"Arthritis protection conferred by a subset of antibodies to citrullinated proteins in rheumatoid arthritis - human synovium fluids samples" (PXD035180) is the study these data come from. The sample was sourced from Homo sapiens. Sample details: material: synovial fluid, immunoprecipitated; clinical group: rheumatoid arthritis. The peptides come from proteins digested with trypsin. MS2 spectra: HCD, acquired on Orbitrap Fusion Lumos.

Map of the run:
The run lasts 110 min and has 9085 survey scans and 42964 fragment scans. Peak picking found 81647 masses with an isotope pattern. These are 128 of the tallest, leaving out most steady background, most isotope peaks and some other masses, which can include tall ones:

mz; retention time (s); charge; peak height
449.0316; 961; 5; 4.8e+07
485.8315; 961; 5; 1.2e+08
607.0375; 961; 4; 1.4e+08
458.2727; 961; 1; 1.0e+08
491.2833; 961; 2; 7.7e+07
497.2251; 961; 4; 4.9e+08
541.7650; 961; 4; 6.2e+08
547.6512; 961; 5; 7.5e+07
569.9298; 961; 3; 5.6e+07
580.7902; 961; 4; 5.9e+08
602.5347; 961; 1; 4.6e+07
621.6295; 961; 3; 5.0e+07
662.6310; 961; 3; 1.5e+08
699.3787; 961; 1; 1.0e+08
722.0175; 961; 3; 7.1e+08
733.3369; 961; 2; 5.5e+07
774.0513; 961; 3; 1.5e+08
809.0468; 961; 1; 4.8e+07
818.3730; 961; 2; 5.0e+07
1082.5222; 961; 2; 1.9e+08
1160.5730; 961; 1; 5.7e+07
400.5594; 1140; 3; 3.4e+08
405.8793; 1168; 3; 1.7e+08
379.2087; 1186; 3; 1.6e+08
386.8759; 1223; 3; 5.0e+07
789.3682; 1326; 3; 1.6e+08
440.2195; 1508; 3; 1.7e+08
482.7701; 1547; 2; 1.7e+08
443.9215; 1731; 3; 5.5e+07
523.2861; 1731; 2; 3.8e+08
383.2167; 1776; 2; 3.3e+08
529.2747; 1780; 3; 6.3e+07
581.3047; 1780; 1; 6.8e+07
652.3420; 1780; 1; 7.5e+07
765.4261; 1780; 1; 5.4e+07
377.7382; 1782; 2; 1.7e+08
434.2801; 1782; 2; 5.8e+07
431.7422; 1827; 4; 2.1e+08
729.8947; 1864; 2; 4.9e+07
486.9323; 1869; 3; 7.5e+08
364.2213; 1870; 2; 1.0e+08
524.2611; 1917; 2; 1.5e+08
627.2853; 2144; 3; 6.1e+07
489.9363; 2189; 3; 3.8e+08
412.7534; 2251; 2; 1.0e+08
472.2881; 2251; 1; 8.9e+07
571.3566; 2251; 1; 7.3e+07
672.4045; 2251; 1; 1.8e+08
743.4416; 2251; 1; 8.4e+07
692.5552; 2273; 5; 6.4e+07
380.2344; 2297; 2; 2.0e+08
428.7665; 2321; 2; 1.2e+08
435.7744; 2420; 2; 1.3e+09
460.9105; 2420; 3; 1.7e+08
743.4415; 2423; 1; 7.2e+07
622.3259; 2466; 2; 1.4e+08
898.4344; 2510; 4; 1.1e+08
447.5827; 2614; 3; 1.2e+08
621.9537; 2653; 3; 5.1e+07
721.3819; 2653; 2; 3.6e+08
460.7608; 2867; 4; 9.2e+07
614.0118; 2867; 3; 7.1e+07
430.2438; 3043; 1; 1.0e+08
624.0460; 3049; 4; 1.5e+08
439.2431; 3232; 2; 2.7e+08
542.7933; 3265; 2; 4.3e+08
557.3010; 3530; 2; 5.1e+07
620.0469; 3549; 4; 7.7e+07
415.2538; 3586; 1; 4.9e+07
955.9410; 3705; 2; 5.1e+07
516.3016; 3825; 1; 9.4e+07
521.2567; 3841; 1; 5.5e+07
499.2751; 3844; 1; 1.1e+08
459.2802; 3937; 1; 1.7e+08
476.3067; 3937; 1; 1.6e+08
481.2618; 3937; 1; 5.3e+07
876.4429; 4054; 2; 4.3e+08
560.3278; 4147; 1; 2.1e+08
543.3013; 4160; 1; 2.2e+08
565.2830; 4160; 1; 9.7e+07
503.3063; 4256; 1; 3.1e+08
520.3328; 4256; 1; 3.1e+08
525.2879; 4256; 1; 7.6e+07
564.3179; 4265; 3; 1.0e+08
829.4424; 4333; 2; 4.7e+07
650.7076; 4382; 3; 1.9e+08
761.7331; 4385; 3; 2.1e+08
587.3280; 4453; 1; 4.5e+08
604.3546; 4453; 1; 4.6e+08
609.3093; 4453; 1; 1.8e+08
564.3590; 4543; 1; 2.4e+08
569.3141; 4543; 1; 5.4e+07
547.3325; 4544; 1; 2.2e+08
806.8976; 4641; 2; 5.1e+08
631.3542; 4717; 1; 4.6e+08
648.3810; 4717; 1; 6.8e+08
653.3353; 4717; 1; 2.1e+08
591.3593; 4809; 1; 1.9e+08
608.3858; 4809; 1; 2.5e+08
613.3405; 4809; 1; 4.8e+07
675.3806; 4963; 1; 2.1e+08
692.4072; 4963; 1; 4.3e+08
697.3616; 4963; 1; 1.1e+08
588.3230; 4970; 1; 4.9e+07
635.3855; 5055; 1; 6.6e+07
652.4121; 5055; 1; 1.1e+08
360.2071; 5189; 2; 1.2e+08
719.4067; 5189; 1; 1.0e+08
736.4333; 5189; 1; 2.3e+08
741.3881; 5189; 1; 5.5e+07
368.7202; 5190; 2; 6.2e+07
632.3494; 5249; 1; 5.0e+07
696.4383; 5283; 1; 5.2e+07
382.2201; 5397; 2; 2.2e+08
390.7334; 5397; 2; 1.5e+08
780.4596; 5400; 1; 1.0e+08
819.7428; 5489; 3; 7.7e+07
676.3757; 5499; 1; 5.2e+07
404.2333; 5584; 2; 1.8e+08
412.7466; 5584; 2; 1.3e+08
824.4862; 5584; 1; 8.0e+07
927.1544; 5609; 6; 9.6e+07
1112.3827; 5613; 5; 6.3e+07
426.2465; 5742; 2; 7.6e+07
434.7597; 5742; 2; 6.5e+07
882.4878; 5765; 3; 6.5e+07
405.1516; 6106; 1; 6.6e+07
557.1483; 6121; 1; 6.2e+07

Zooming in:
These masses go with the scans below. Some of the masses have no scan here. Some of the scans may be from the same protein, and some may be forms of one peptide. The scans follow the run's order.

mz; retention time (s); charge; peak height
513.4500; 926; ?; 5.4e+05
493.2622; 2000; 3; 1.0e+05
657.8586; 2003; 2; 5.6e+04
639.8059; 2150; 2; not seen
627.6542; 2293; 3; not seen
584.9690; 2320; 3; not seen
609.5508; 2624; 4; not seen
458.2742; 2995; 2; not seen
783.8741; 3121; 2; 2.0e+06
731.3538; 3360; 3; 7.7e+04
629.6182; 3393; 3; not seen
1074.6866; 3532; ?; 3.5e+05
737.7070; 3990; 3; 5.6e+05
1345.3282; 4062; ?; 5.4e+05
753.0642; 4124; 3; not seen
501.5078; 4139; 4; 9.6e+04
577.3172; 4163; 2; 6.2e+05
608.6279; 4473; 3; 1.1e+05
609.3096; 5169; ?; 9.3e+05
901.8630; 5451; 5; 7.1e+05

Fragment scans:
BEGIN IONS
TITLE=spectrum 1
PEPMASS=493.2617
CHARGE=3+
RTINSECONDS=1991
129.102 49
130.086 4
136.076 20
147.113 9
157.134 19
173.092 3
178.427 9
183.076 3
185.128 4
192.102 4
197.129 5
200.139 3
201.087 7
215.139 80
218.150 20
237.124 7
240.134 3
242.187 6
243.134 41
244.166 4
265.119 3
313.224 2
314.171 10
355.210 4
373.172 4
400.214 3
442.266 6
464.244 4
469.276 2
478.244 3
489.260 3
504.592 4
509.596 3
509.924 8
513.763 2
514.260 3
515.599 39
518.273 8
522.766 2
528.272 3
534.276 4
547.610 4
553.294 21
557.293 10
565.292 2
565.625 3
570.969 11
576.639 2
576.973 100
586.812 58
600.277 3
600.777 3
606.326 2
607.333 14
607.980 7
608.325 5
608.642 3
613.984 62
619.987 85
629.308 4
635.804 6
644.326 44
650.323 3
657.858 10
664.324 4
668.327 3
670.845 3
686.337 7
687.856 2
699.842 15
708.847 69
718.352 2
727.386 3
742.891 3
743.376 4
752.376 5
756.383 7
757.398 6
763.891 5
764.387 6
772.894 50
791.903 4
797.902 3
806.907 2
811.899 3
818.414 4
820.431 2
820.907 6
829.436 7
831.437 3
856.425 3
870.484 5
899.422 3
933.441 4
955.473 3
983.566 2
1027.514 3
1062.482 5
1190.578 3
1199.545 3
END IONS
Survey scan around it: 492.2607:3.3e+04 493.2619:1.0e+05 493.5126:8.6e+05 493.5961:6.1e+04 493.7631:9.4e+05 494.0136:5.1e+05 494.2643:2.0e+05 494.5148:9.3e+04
Best match: YTTEIIKC(cam)PQPK [0.90]
Peak labels: 129.102 (y1-H2O), 136.076 (Imm-Y), 607.333 (y10²⁺), 657.858 (y11²⁺), 147.113 (y1), 237.124 (a2), 757.398 (y6), 870.484 (y7), 244.166 (y2), 629.308 (y5), 130.086 (y1-NH3), 265.119 (b2), 469.276 (y4), 983.566 (y8)

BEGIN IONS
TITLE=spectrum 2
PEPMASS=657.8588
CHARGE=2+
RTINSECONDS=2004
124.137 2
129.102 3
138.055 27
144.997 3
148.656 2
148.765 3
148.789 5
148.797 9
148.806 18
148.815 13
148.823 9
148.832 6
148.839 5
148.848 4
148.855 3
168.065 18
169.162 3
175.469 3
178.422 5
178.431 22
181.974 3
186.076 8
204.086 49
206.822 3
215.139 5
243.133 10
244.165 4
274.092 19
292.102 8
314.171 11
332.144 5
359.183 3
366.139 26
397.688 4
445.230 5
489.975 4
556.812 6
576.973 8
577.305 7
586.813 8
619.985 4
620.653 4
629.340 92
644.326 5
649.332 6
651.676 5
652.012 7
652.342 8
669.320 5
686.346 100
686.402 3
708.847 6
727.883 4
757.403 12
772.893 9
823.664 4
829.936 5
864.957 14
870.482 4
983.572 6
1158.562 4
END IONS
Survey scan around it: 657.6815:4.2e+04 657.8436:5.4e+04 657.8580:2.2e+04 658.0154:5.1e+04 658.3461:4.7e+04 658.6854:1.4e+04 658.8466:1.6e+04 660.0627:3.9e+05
Compared with scan 1, this peptide measures about 163.06 Da lighter. Recurring here: scan 1's y2, y6, y7 and y8.
Best match: TTEIIKC(cam)PQPK [0.80]; anything else [0.20]
Peak labels: 757.403 (y6), 556.812 (y9²⁺), 983.572 (y8), 445.230 (b4), 332.144 (b3), 870.482 (y7), 244.165 (y2), 129.102 (y1-H2O), 686.402 (b6)

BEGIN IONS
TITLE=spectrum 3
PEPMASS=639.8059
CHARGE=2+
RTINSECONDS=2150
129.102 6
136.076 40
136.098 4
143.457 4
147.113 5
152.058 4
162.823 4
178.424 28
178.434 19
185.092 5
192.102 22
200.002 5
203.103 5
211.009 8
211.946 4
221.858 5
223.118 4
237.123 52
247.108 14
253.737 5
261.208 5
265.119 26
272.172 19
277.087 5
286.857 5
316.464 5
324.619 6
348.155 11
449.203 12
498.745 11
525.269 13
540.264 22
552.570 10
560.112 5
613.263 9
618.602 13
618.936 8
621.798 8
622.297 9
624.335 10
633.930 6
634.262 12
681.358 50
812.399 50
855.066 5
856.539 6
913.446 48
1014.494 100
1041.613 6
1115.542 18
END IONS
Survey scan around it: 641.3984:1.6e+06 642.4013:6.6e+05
Best match: YTTTMGVNTYK [0.99]
Peak labels: 1014.494 (y9), 237.123 (a2), 681.358 (y6), 812.399 (y7), 913.446 (y8), 136.076 (Imm-Y), 265.119 (b2), 1115.542 (y10), 247.108 (b2-H2O), 525.269 (y4), 449.203 (b4-H2O), 348.155 (b3-H2O), 498.745 (y9-H2O²⁺), 624.335 (y5), 129.102 (y1-H2O), 185.092 (internal TT-H2O), 203.103 (internal TT), 147.113 (y1)

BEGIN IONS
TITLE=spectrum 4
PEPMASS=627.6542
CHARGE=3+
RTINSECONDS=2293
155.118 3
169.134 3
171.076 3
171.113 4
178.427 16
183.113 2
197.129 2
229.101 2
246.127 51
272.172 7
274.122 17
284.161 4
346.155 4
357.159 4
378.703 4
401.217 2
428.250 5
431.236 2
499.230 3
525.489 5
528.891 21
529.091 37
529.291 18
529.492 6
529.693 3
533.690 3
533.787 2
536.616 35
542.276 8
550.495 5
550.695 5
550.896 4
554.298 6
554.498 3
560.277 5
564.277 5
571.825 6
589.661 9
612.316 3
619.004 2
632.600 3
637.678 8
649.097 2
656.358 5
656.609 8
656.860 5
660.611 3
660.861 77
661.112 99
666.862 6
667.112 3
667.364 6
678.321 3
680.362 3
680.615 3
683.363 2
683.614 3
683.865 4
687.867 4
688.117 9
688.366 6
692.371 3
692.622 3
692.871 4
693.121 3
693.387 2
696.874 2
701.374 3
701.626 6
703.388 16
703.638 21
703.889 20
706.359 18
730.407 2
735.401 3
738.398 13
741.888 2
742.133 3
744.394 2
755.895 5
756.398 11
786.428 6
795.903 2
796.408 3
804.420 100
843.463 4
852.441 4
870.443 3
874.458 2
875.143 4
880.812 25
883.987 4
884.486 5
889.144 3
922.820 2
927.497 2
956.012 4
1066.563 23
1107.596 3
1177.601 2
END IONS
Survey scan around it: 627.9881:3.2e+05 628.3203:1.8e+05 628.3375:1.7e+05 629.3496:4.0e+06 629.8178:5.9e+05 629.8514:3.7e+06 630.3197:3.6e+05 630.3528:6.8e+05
Best match: C(cam)LPVC(cam)GKPVNPVEQRQ [0.99]
Peak labels: 804.420 (y14²⁺), 246.127 (a2), 536.616 (y14³⁺), 1066.563 (y9), 706.359 (y12²⁺), 274.122 (b2), 756.398 (y6), 542.276 (internal PVC(cam)GK), 560.277 (y4), 755.895 (y13²⁺), 346.155 (internal C(cam)GK), 357.159 (internal PVC(cam)), 378.703 (y6²⁺), 870.443 (y7), 796.408 (y14-NH3²⁺ isotope), 431.236 (y3), 533.787 (y9²⁺), 795.903 (y14-NH3²⁺)

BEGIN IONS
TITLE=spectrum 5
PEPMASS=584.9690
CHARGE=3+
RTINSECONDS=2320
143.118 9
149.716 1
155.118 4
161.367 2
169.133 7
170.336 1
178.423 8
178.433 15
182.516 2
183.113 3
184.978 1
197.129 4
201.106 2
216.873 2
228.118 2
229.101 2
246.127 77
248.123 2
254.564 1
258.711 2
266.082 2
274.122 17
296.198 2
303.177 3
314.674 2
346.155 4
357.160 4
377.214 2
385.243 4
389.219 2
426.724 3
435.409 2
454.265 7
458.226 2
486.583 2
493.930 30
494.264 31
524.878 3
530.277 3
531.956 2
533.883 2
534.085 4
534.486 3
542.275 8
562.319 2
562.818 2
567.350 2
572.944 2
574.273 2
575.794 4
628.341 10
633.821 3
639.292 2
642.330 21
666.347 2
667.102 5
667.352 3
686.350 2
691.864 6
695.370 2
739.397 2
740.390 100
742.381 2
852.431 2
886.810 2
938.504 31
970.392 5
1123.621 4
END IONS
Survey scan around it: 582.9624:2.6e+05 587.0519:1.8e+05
Against scan 4, the neutral mass is about 128.06 Da lighter. Recurring here: that scan's b2. Moved by the same mass, divided by the ion's charge: that scan's y3 to 303.177 (y2 here), y6 to 628.341 (y5 here), y6²⁺ to 314.674 (y5²⁺ here), y7 to 742.381 (y6 here), y9 to 938.504 (y8 here).
Best match: C(cam)LPVC(cam)GKPVNPVEQR [0.99]
Peak labels: 740.390 (y13²⁺), 246.127 (a2), 494.264 (y13³⁺ isotope), 938.504 (y8), 493.930 (y13³⁺), 642.330 (y11²⁺), 274.122 (b2), 628.341 (y5), 542.275 (internal PVC(cam)GK), 169.133 (internal PV-CO), 691.864 (y12²⁺), 197.129 (internal PV), 1123.621 (y10), 346.155 (internal C(cam)GK), 357.160 (internal PVC(cam)), 633.821 (y11-NH3²⁺), 303.177 (y2), 742.381 (y6), 562.818 (y10²⁺ isotope), 314.674 (y5²⁺), 562.319 (y10²⁺)

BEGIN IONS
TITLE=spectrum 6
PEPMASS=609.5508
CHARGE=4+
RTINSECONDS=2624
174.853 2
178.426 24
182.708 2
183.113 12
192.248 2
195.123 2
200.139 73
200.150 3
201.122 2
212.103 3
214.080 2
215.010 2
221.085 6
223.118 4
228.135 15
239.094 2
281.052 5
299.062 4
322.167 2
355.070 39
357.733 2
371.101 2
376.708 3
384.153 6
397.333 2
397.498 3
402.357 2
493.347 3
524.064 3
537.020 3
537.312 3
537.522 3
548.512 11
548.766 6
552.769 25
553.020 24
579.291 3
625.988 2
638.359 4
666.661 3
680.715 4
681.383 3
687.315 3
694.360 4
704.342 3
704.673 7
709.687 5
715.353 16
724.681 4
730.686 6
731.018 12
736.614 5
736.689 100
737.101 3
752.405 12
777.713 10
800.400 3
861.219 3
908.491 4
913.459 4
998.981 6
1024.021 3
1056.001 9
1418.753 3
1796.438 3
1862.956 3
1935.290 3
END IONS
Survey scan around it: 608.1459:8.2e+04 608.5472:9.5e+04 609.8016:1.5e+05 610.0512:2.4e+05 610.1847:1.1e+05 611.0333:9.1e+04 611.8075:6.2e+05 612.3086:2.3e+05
Best match: NLPNGDFRYTTTM(ox)GVNTYKAR [0.90]
Peak labels: 736.689 (y19³⁺), 200.139 (a2), 552.769 (y19⁴⁺), 553.020 (y19⁴⁺ isotope), 228.135 (b2), 752.405 (y6), 731.018 (b19³⁺ isotope), 1056.001 (y18²⁺), 998.981 (y17²⁺), 730.686 (b19³⁺), 384.153 (internal PNGD), 638.359 (y5), 908.491 (y8), 376.708 (y6²⁺), 537.312 (y4), 212.103 (internal PN), 704.342 (y18³⁺)

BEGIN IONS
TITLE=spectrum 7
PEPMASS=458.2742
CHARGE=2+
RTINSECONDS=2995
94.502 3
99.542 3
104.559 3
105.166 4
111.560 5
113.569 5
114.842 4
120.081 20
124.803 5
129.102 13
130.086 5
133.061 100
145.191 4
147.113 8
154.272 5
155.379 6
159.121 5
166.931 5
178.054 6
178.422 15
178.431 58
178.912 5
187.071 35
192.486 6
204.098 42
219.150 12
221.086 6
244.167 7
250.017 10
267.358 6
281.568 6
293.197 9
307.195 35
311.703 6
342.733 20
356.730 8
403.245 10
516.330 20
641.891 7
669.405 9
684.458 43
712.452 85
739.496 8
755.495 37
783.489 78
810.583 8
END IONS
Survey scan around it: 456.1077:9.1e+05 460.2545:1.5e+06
Best match: FVRLPVAN [0.99]
Peak labels: 133.061 (y1), 712.452 (b6), 783.489 (b7), 684.458 (a6), 204.098 (y2), 755.495 (a7), 307.195 (b5²⁺), 187.071 (y2-NH3), 516.330 (b4), 120.081 (Imm-F), 219.150 (a2), 403.245 (b3), 669.405 (y6), 356.730 (b6²⁺)

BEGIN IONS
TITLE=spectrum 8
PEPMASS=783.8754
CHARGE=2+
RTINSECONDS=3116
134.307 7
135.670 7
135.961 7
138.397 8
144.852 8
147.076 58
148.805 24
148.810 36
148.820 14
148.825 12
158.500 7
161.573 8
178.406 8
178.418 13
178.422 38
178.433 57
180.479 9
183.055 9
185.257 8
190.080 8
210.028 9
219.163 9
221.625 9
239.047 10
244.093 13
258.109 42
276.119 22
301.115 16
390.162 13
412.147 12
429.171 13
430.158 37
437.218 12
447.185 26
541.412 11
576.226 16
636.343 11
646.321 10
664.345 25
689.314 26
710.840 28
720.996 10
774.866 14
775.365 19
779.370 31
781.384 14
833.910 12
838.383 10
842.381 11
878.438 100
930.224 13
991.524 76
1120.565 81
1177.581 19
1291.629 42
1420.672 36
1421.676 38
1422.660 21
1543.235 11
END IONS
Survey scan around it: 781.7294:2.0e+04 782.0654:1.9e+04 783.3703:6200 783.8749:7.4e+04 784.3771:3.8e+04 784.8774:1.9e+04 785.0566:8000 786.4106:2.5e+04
Best match: LGEHNIDVLEGNEQ [0.99]
Peak labels: 878.438 (b8), 1120.565 (b10), 991.524 (b9), 147.076 (y1), 1291.629 (b12), 258.109 (y2-H2O), 1421.676 (b13 isotope), 430.158 (y4-NH3), 1420.672 (b13), 779.370 (b7), 710.840 (b13²⁺), 447.185 (y4), 689.314 (y6), 664.345 (b6), 276.119 (y2), 1177.581 (b11), 775.365 (parent-NH3²⁺), 301.115 (internal EGN), 576.226 (y5), 774.866 (parent-H2O²⁺), 429.171 (y4-H2O), 244.093 (internal NE), 390.162 (y3), 437.218 (b4), 636.343 (a6), 646.321 (b12²⁺)

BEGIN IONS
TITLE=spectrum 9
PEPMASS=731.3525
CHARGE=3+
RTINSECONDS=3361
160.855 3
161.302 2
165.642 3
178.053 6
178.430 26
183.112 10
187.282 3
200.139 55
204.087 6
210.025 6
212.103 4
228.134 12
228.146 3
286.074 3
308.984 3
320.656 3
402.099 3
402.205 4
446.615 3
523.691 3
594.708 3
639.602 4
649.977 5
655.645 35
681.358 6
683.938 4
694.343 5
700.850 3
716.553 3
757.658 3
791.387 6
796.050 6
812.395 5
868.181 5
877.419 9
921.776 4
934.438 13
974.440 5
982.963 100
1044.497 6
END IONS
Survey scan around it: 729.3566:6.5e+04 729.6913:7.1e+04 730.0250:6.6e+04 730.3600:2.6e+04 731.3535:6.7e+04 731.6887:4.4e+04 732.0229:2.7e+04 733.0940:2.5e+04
Compared with scan 6, this peptide measures about 243.14 Da lighter. Recurring here: scan 6's b2. Moved by the same mass, divided by the ion's charge: that scan's y17²⁺ to 877.419 (y15²⁺ here), y18²⁺ to 934.438 (y16²⁺ here), y19³⁺ to 655.645 (y17³⁺ here).
Best match: NLPNGDFRYTTTMGVNTYK [0.90]
Peak labels: 982.963 (y17²⁺), 200.139 (a2), 655.645 (y17³⁺), 934.438 (y16²⁺), 228.134 (b2), 877.419 (y15²⁺), 681.358 (y6), 791.387 (y13²⁺), 974.440 (y17-NH3²⁺), 812.395 (y7), 212.103 (internal PN)

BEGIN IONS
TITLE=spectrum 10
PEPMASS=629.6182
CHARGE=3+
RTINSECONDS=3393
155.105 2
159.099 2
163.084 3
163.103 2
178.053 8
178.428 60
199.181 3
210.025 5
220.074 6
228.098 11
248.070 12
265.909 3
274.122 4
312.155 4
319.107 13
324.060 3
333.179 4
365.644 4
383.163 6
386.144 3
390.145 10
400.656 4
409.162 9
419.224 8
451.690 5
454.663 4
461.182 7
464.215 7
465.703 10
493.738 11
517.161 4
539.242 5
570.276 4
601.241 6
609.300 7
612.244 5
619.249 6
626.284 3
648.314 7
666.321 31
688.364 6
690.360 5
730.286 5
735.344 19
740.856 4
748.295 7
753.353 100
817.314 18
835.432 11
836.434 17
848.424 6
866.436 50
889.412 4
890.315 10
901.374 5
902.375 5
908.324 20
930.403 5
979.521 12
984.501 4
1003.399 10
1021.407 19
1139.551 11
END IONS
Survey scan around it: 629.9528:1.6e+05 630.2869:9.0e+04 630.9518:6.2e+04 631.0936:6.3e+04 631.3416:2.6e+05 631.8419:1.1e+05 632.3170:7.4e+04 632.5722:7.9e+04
Best match: SC(cam)AAAGTEC(cam)LISGW(kyn)GNTK [0.90]
Peak labels: 753.353 (y7), 866.436 (y8), 666.321 (y6), 908.324 (b9), 1021.407 (b10), 735.344 (y7-H2O), 319.107 (b3), 248.070 (b2), 979.521 (y9), 1139.551 (y10), 890.315 (b9-H2O), 390.145 (b4), 1003.399 (b10-H2O), 419.224 (y4), 461.182 (b5), 748.295 (b8), 609.300 (y5), 648.314 (y6-H2O), 601.241 (b7-H2O), 848.424 (y8-H2O), 220.074 (a2), 619.249 (b7), 730.286 (b8-H2O), 570.276 (y10²⁺), 274.122 (internal C(cam)L), 626.284 (y11-NH3²⁺)

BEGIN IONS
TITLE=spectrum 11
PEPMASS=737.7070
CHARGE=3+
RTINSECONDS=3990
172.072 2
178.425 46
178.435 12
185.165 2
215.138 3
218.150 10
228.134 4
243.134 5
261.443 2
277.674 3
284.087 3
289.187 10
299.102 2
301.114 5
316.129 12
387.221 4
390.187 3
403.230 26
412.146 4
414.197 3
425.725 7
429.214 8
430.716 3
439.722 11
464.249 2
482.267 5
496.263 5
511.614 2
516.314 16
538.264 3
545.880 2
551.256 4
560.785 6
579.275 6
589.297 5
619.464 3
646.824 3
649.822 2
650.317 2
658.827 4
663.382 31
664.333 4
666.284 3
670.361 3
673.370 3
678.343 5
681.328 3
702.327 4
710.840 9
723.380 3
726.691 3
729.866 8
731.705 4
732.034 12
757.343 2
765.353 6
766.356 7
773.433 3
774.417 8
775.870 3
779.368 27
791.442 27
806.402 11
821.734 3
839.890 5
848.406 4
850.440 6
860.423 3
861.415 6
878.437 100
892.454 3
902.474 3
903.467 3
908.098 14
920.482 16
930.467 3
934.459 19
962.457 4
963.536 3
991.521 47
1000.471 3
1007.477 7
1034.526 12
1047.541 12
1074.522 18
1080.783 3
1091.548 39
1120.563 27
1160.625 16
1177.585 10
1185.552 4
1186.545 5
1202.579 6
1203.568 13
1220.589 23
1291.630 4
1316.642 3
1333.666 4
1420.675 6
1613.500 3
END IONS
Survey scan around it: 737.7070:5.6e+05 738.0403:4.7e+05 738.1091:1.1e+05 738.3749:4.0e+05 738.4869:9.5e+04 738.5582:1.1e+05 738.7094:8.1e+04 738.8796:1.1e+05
Compared with scan 8, this peptide measures about 644.36 Da heavier. Shared peaks include that scan's b7, b8, b9, b10, b11, b12, b13 and b13²⁺. Moved by the same mass: scan 8's y1 to 791.442 (y7 here), y2 to 920.482 (y8 here), y3 to 1034.526 (y9 here), y4 to 1091.548 (y10 here), y5 to 1220.589 (y11 here).
Best match: LGEHNIDVLEGNEQFINAAK [0.99]
Peak labels: 878.437 (b8), 991.521 (b9), 1091.548 (y10), 663.382 (y6), 779.368 (b7), 1120.563 (b10), 791.442 (y7), 403.230 (y4), 1220.589 (y11), 1074.522 (y10-NH3), 516.314 (y5), 920.482 (y8), 1203.568 (y11-NH3), 1034.526 (y9), 732.034 (parent-NH3³⁺), 439.722 (b8²⁺), 218.150 (y2), 289.187 (y3), 1177.585 (b11), 710.840 (b13²⁺), 774.417 (y7-NH3), 766.356 (b14-NH3²⁺), 850.440 (a8), 560.785 (b10²⁺), 1202.579 (y11-H2O), 1420.675 (b13), 861.415 (b8-NH3), 496.263 (b9²⁺), 301.114 (internal EGN), 589.297 (b11²⁺), 839.890 (b15-NH3²⁺), 243.134 (internal LE), 702.327 (b13-NH3²⁺), 1291.630 (b12), 731.705 (parent-H2O³⁺), 848.406 (b15²⁺), 228.134 (internal NI), 551.256 (b5), 658.827 (y12-NH3²⁺), 1333.666 (y12), 390.187 (b7²⁺), 1316.642 (y12-NH3), 860.423 (b8-H2O), 902.474 (y8-H2O), 430.716 (b8-H2O²⁺), 215.138 (internal LE-CO), 414.197 (internal LEGN), 172.072 (internal GN)

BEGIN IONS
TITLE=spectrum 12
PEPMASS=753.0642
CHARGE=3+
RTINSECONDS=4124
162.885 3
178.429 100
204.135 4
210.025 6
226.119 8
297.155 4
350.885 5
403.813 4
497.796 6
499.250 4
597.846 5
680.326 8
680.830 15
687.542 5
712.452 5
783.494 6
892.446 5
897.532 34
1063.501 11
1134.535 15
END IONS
Best match: FVRLPVANPQAC(cam)EN(deam)WLRGK selected as M+1 [0.85]; anything else [0.15]
Peak labels: 897.532 (b8), 680.830 (y11²⁺ isotope), 1134.535 (y9), 1063.501 (y8), 680.326 (y11²⁺), 783.494 (b7), 497.796 (b9²⁺), 712.452 (b6), 297.155 (internal PQA), 204.135 (y2)

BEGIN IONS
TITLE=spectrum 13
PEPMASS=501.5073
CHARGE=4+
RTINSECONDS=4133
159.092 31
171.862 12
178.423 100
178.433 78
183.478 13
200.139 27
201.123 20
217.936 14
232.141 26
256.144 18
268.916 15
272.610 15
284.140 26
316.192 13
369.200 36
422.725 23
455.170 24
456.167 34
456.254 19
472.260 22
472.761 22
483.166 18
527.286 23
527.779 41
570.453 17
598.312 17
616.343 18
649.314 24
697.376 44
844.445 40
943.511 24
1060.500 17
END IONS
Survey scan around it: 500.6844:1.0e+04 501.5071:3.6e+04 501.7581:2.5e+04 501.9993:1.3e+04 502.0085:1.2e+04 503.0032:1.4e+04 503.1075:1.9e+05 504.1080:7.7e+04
Best match: AKMGNFPWQVFTNIHGR [0.90]
Peak labels: 697.376 (y6), 527.779 (y9-NH3²⁺), 844.445 (y7), 369.200 (y3), 159.092 (Imm-W), 200.139 (b2), 284.140 (internal PW), 232.141 (y2), 943.511 (y8), 649.314 (b6), 527.286 (y9-H2O²⁺), 422.725 (y7²⁺), 472.761 (y8²⁺ isotope), 472.260 (y8²⁺), 256.144 (internal PW-CO), 1060.500 (b9)

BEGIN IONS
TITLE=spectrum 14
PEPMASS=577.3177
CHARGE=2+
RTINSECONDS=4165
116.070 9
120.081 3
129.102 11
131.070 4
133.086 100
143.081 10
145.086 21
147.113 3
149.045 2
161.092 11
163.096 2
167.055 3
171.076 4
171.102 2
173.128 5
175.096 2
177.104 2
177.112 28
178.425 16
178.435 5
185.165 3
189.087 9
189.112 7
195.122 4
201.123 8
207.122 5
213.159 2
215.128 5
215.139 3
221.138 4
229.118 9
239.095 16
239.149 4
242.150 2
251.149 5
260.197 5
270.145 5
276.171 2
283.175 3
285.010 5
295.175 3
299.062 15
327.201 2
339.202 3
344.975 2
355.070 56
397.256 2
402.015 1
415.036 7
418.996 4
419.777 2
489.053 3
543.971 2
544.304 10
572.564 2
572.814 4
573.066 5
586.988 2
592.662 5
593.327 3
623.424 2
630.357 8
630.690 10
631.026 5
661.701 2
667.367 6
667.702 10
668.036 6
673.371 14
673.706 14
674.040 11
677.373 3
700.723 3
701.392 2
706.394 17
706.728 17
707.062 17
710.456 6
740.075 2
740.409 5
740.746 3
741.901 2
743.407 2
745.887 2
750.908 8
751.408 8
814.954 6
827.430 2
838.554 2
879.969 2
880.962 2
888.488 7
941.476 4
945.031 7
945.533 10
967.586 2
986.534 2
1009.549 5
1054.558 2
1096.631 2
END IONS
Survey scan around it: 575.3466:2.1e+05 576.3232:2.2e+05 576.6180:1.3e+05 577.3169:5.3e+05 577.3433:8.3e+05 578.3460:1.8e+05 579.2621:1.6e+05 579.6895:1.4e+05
Best match: VLNYVDW(kyn)IK [0.35]; anything else [0.65]
Peak labels: 129.102 (y1-H2O), 260.197 (y2), 941.476 (y7), 147.113 (y1), 185.165 (a2), 827.430 (y6), 327.201 (b3), 1054.558 (y8), 213.159 (b2)

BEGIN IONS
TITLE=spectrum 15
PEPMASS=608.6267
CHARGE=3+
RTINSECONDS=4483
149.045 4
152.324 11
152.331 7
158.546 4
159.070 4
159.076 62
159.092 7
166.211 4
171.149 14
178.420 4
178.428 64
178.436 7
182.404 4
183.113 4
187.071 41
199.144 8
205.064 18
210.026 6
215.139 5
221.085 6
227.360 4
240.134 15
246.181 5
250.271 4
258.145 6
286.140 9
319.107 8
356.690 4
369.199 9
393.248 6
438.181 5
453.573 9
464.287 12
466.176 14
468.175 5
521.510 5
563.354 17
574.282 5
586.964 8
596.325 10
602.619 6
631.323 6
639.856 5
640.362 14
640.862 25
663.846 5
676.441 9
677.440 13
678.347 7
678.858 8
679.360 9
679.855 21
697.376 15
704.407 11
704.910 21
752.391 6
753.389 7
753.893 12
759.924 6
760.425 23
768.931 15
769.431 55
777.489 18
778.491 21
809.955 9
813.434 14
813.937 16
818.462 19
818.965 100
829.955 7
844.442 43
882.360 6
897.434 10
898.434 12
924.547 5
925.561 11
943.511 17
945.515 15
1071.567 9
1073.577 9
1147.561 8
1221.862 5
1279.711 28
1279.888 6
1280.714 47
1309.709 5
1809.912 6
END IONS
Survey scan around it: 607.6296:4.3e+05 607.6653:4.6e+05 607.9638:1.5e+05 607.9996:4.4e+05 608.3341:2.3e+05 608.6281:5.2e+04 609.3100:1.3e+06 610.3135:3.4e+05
Compared with scan 13, this peptide measures about 179.14 Da lighter. The peaks in common include that scan's y3, y6, y7 and y8.
Best match: M(ox)GNFPW(kyn)QVFTNIHGR [0.90]
Peak labels: 844.442 (y7), 679.855 (y11²⁺), 205.064 (b2), 943.511 (y8), 697.376 (y6), 466.176 (b4), 753.893 (y12²⁺ isotope), 596.325 (y5), 1071.567 (y9), 369.199 (y3), 679.360 (y6-H2O), 319.107 (b3), 753.389 (y12²⁺), 159.092 (Imm-W), 602.619 (parent-H2O³⁺), 631.323 (y10²⁺), 438.181 (a4)

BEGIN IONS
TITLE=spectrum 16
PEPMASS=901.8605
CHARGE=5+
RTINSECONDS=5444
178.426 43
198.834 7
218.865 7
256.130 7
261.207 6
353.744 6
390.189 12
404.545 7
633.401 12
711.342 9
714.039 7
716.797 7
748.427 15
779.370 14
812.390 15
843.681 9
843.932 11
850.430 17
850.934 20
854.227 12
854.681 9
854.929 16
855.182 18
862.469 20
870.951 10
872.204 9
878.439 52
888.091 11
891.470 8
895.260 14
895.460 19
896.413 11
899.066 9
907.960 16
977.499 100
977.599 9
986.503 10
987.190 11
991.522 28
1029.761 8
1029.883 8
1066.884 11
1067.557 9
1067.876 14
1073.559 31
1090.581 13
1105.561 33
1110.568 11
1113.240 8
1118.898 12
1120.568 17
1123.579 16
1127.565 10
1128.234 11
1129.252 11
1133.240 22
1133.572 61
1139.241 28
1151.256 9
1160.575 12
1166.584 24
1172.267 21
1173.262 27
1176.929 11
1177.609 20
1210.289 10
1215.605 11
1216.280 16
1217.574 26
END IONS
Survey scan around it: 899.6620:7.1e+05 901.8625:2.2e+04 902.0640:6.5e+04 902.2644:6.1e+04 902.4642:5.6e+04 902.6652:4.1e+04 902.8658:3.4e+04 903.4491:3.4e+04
Best match: LGEHNIDVLEGNE(me)QFINAAKIITHPNFNGNTLDNDIM(ox)LIK [0.20]; LGEHNIDVLEGNEQFINAAK(me)IITHPNFNGNTLDNDIM(ox)LIK [0.15]; anything else [0.65]
Peak labels under the best match: 977.499 (y8), 878.439 (b8), 1105.561 (b30³⁺), 1073.559 (y9-NH3), 991.522 (b9), 1139.241 (b31³⁺), 1172.267 (y31³⁺), 862.469 (y7), 1120.568 (b10), 748.427 (y6), 779.370 (b7), 1090.581 (y9), 633.401 (y5), 390.189 (b7²⁺), 1176.929 (b32³⁺), 1129.252 (y30³⁺)

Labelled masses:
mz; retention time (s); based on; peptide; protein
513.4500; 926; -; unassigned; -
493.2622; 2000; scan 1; YTTEIIKC(cam)PQPK; C1R
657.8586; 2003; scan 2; TTEIIKC(cam)PQPK (uncertain); C1R, if the peptide is right
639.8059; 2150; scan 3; YTTTMGVNTYK; C1R
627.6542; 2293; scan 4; C(cam)LPVC(cam)GKPVNPVEQRQ; C1R
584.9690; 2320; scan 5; C(cam)LPVC(cam)GKPVNPVEQR; C1R
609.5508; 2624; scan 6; NLPNGDFRYTTTM(ox)GVNTYKAR; C1R
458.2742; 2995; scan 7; FVRLPVAN; C1R
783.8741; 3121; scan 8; LGEHNIDVLEGNEQ; Trypsin (P00761) of Sus scrofa, a contaminant
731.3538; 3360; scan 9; NLPNGDFRYTTTMGVNTYK; C1R
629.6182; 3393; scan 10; SC(cam)AAAGTEC(cam)LISGW(kyn)GNTK; Trypsin (P00761) of Sus scrofa, a contaminant
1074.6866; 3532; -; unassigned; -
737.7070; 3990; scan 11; LGEHNIDVLEGNEQFINAAK; Trypsin (P00761) of Sus scrofa, a contaminant
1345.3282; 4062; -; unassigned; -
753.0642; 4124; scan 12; FVRLPVANPQAC(cam)EN(deam)WLRGK selected as M+1; C1R
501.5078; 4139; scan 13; AKMGNFPWQVFTNIHGR; C1R
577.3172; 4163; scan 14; VLNYVDW(kyn)IK (only a guess); C1R, if the peptide is right
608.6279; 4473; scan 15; M(ox)GNFPW(kyn)QVFTNIHGR; C1R
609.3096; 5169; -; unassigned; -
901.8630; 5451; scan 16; LGEHNIDVLEGNE(me)QFINAAKIITHPNFNGNTLDNDIM(ox)LIK (only a guess); Trypsin (P00761) of Sus scrofa, a contaminant, if the peptide is right

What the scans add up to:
- Scans 1, 3, 4, 5, 6, 7, 9, 12, 13 and 15: 10 peptides of Complement C1r subcomponent (C1R, P00736). These scans cover residues 302-313, 381-401, 447-462, 470-486 and 609-627 of its 705 residues. Scans 2 and 14 may belong here too.
- Scans 8, 10 and 11: 3 peptides of Trypsin (P00761, Sus scrofa), a common contaminant. These scans cover residues 58-77 and 116-133 of its 231 residues. Scan 16 may belong here too.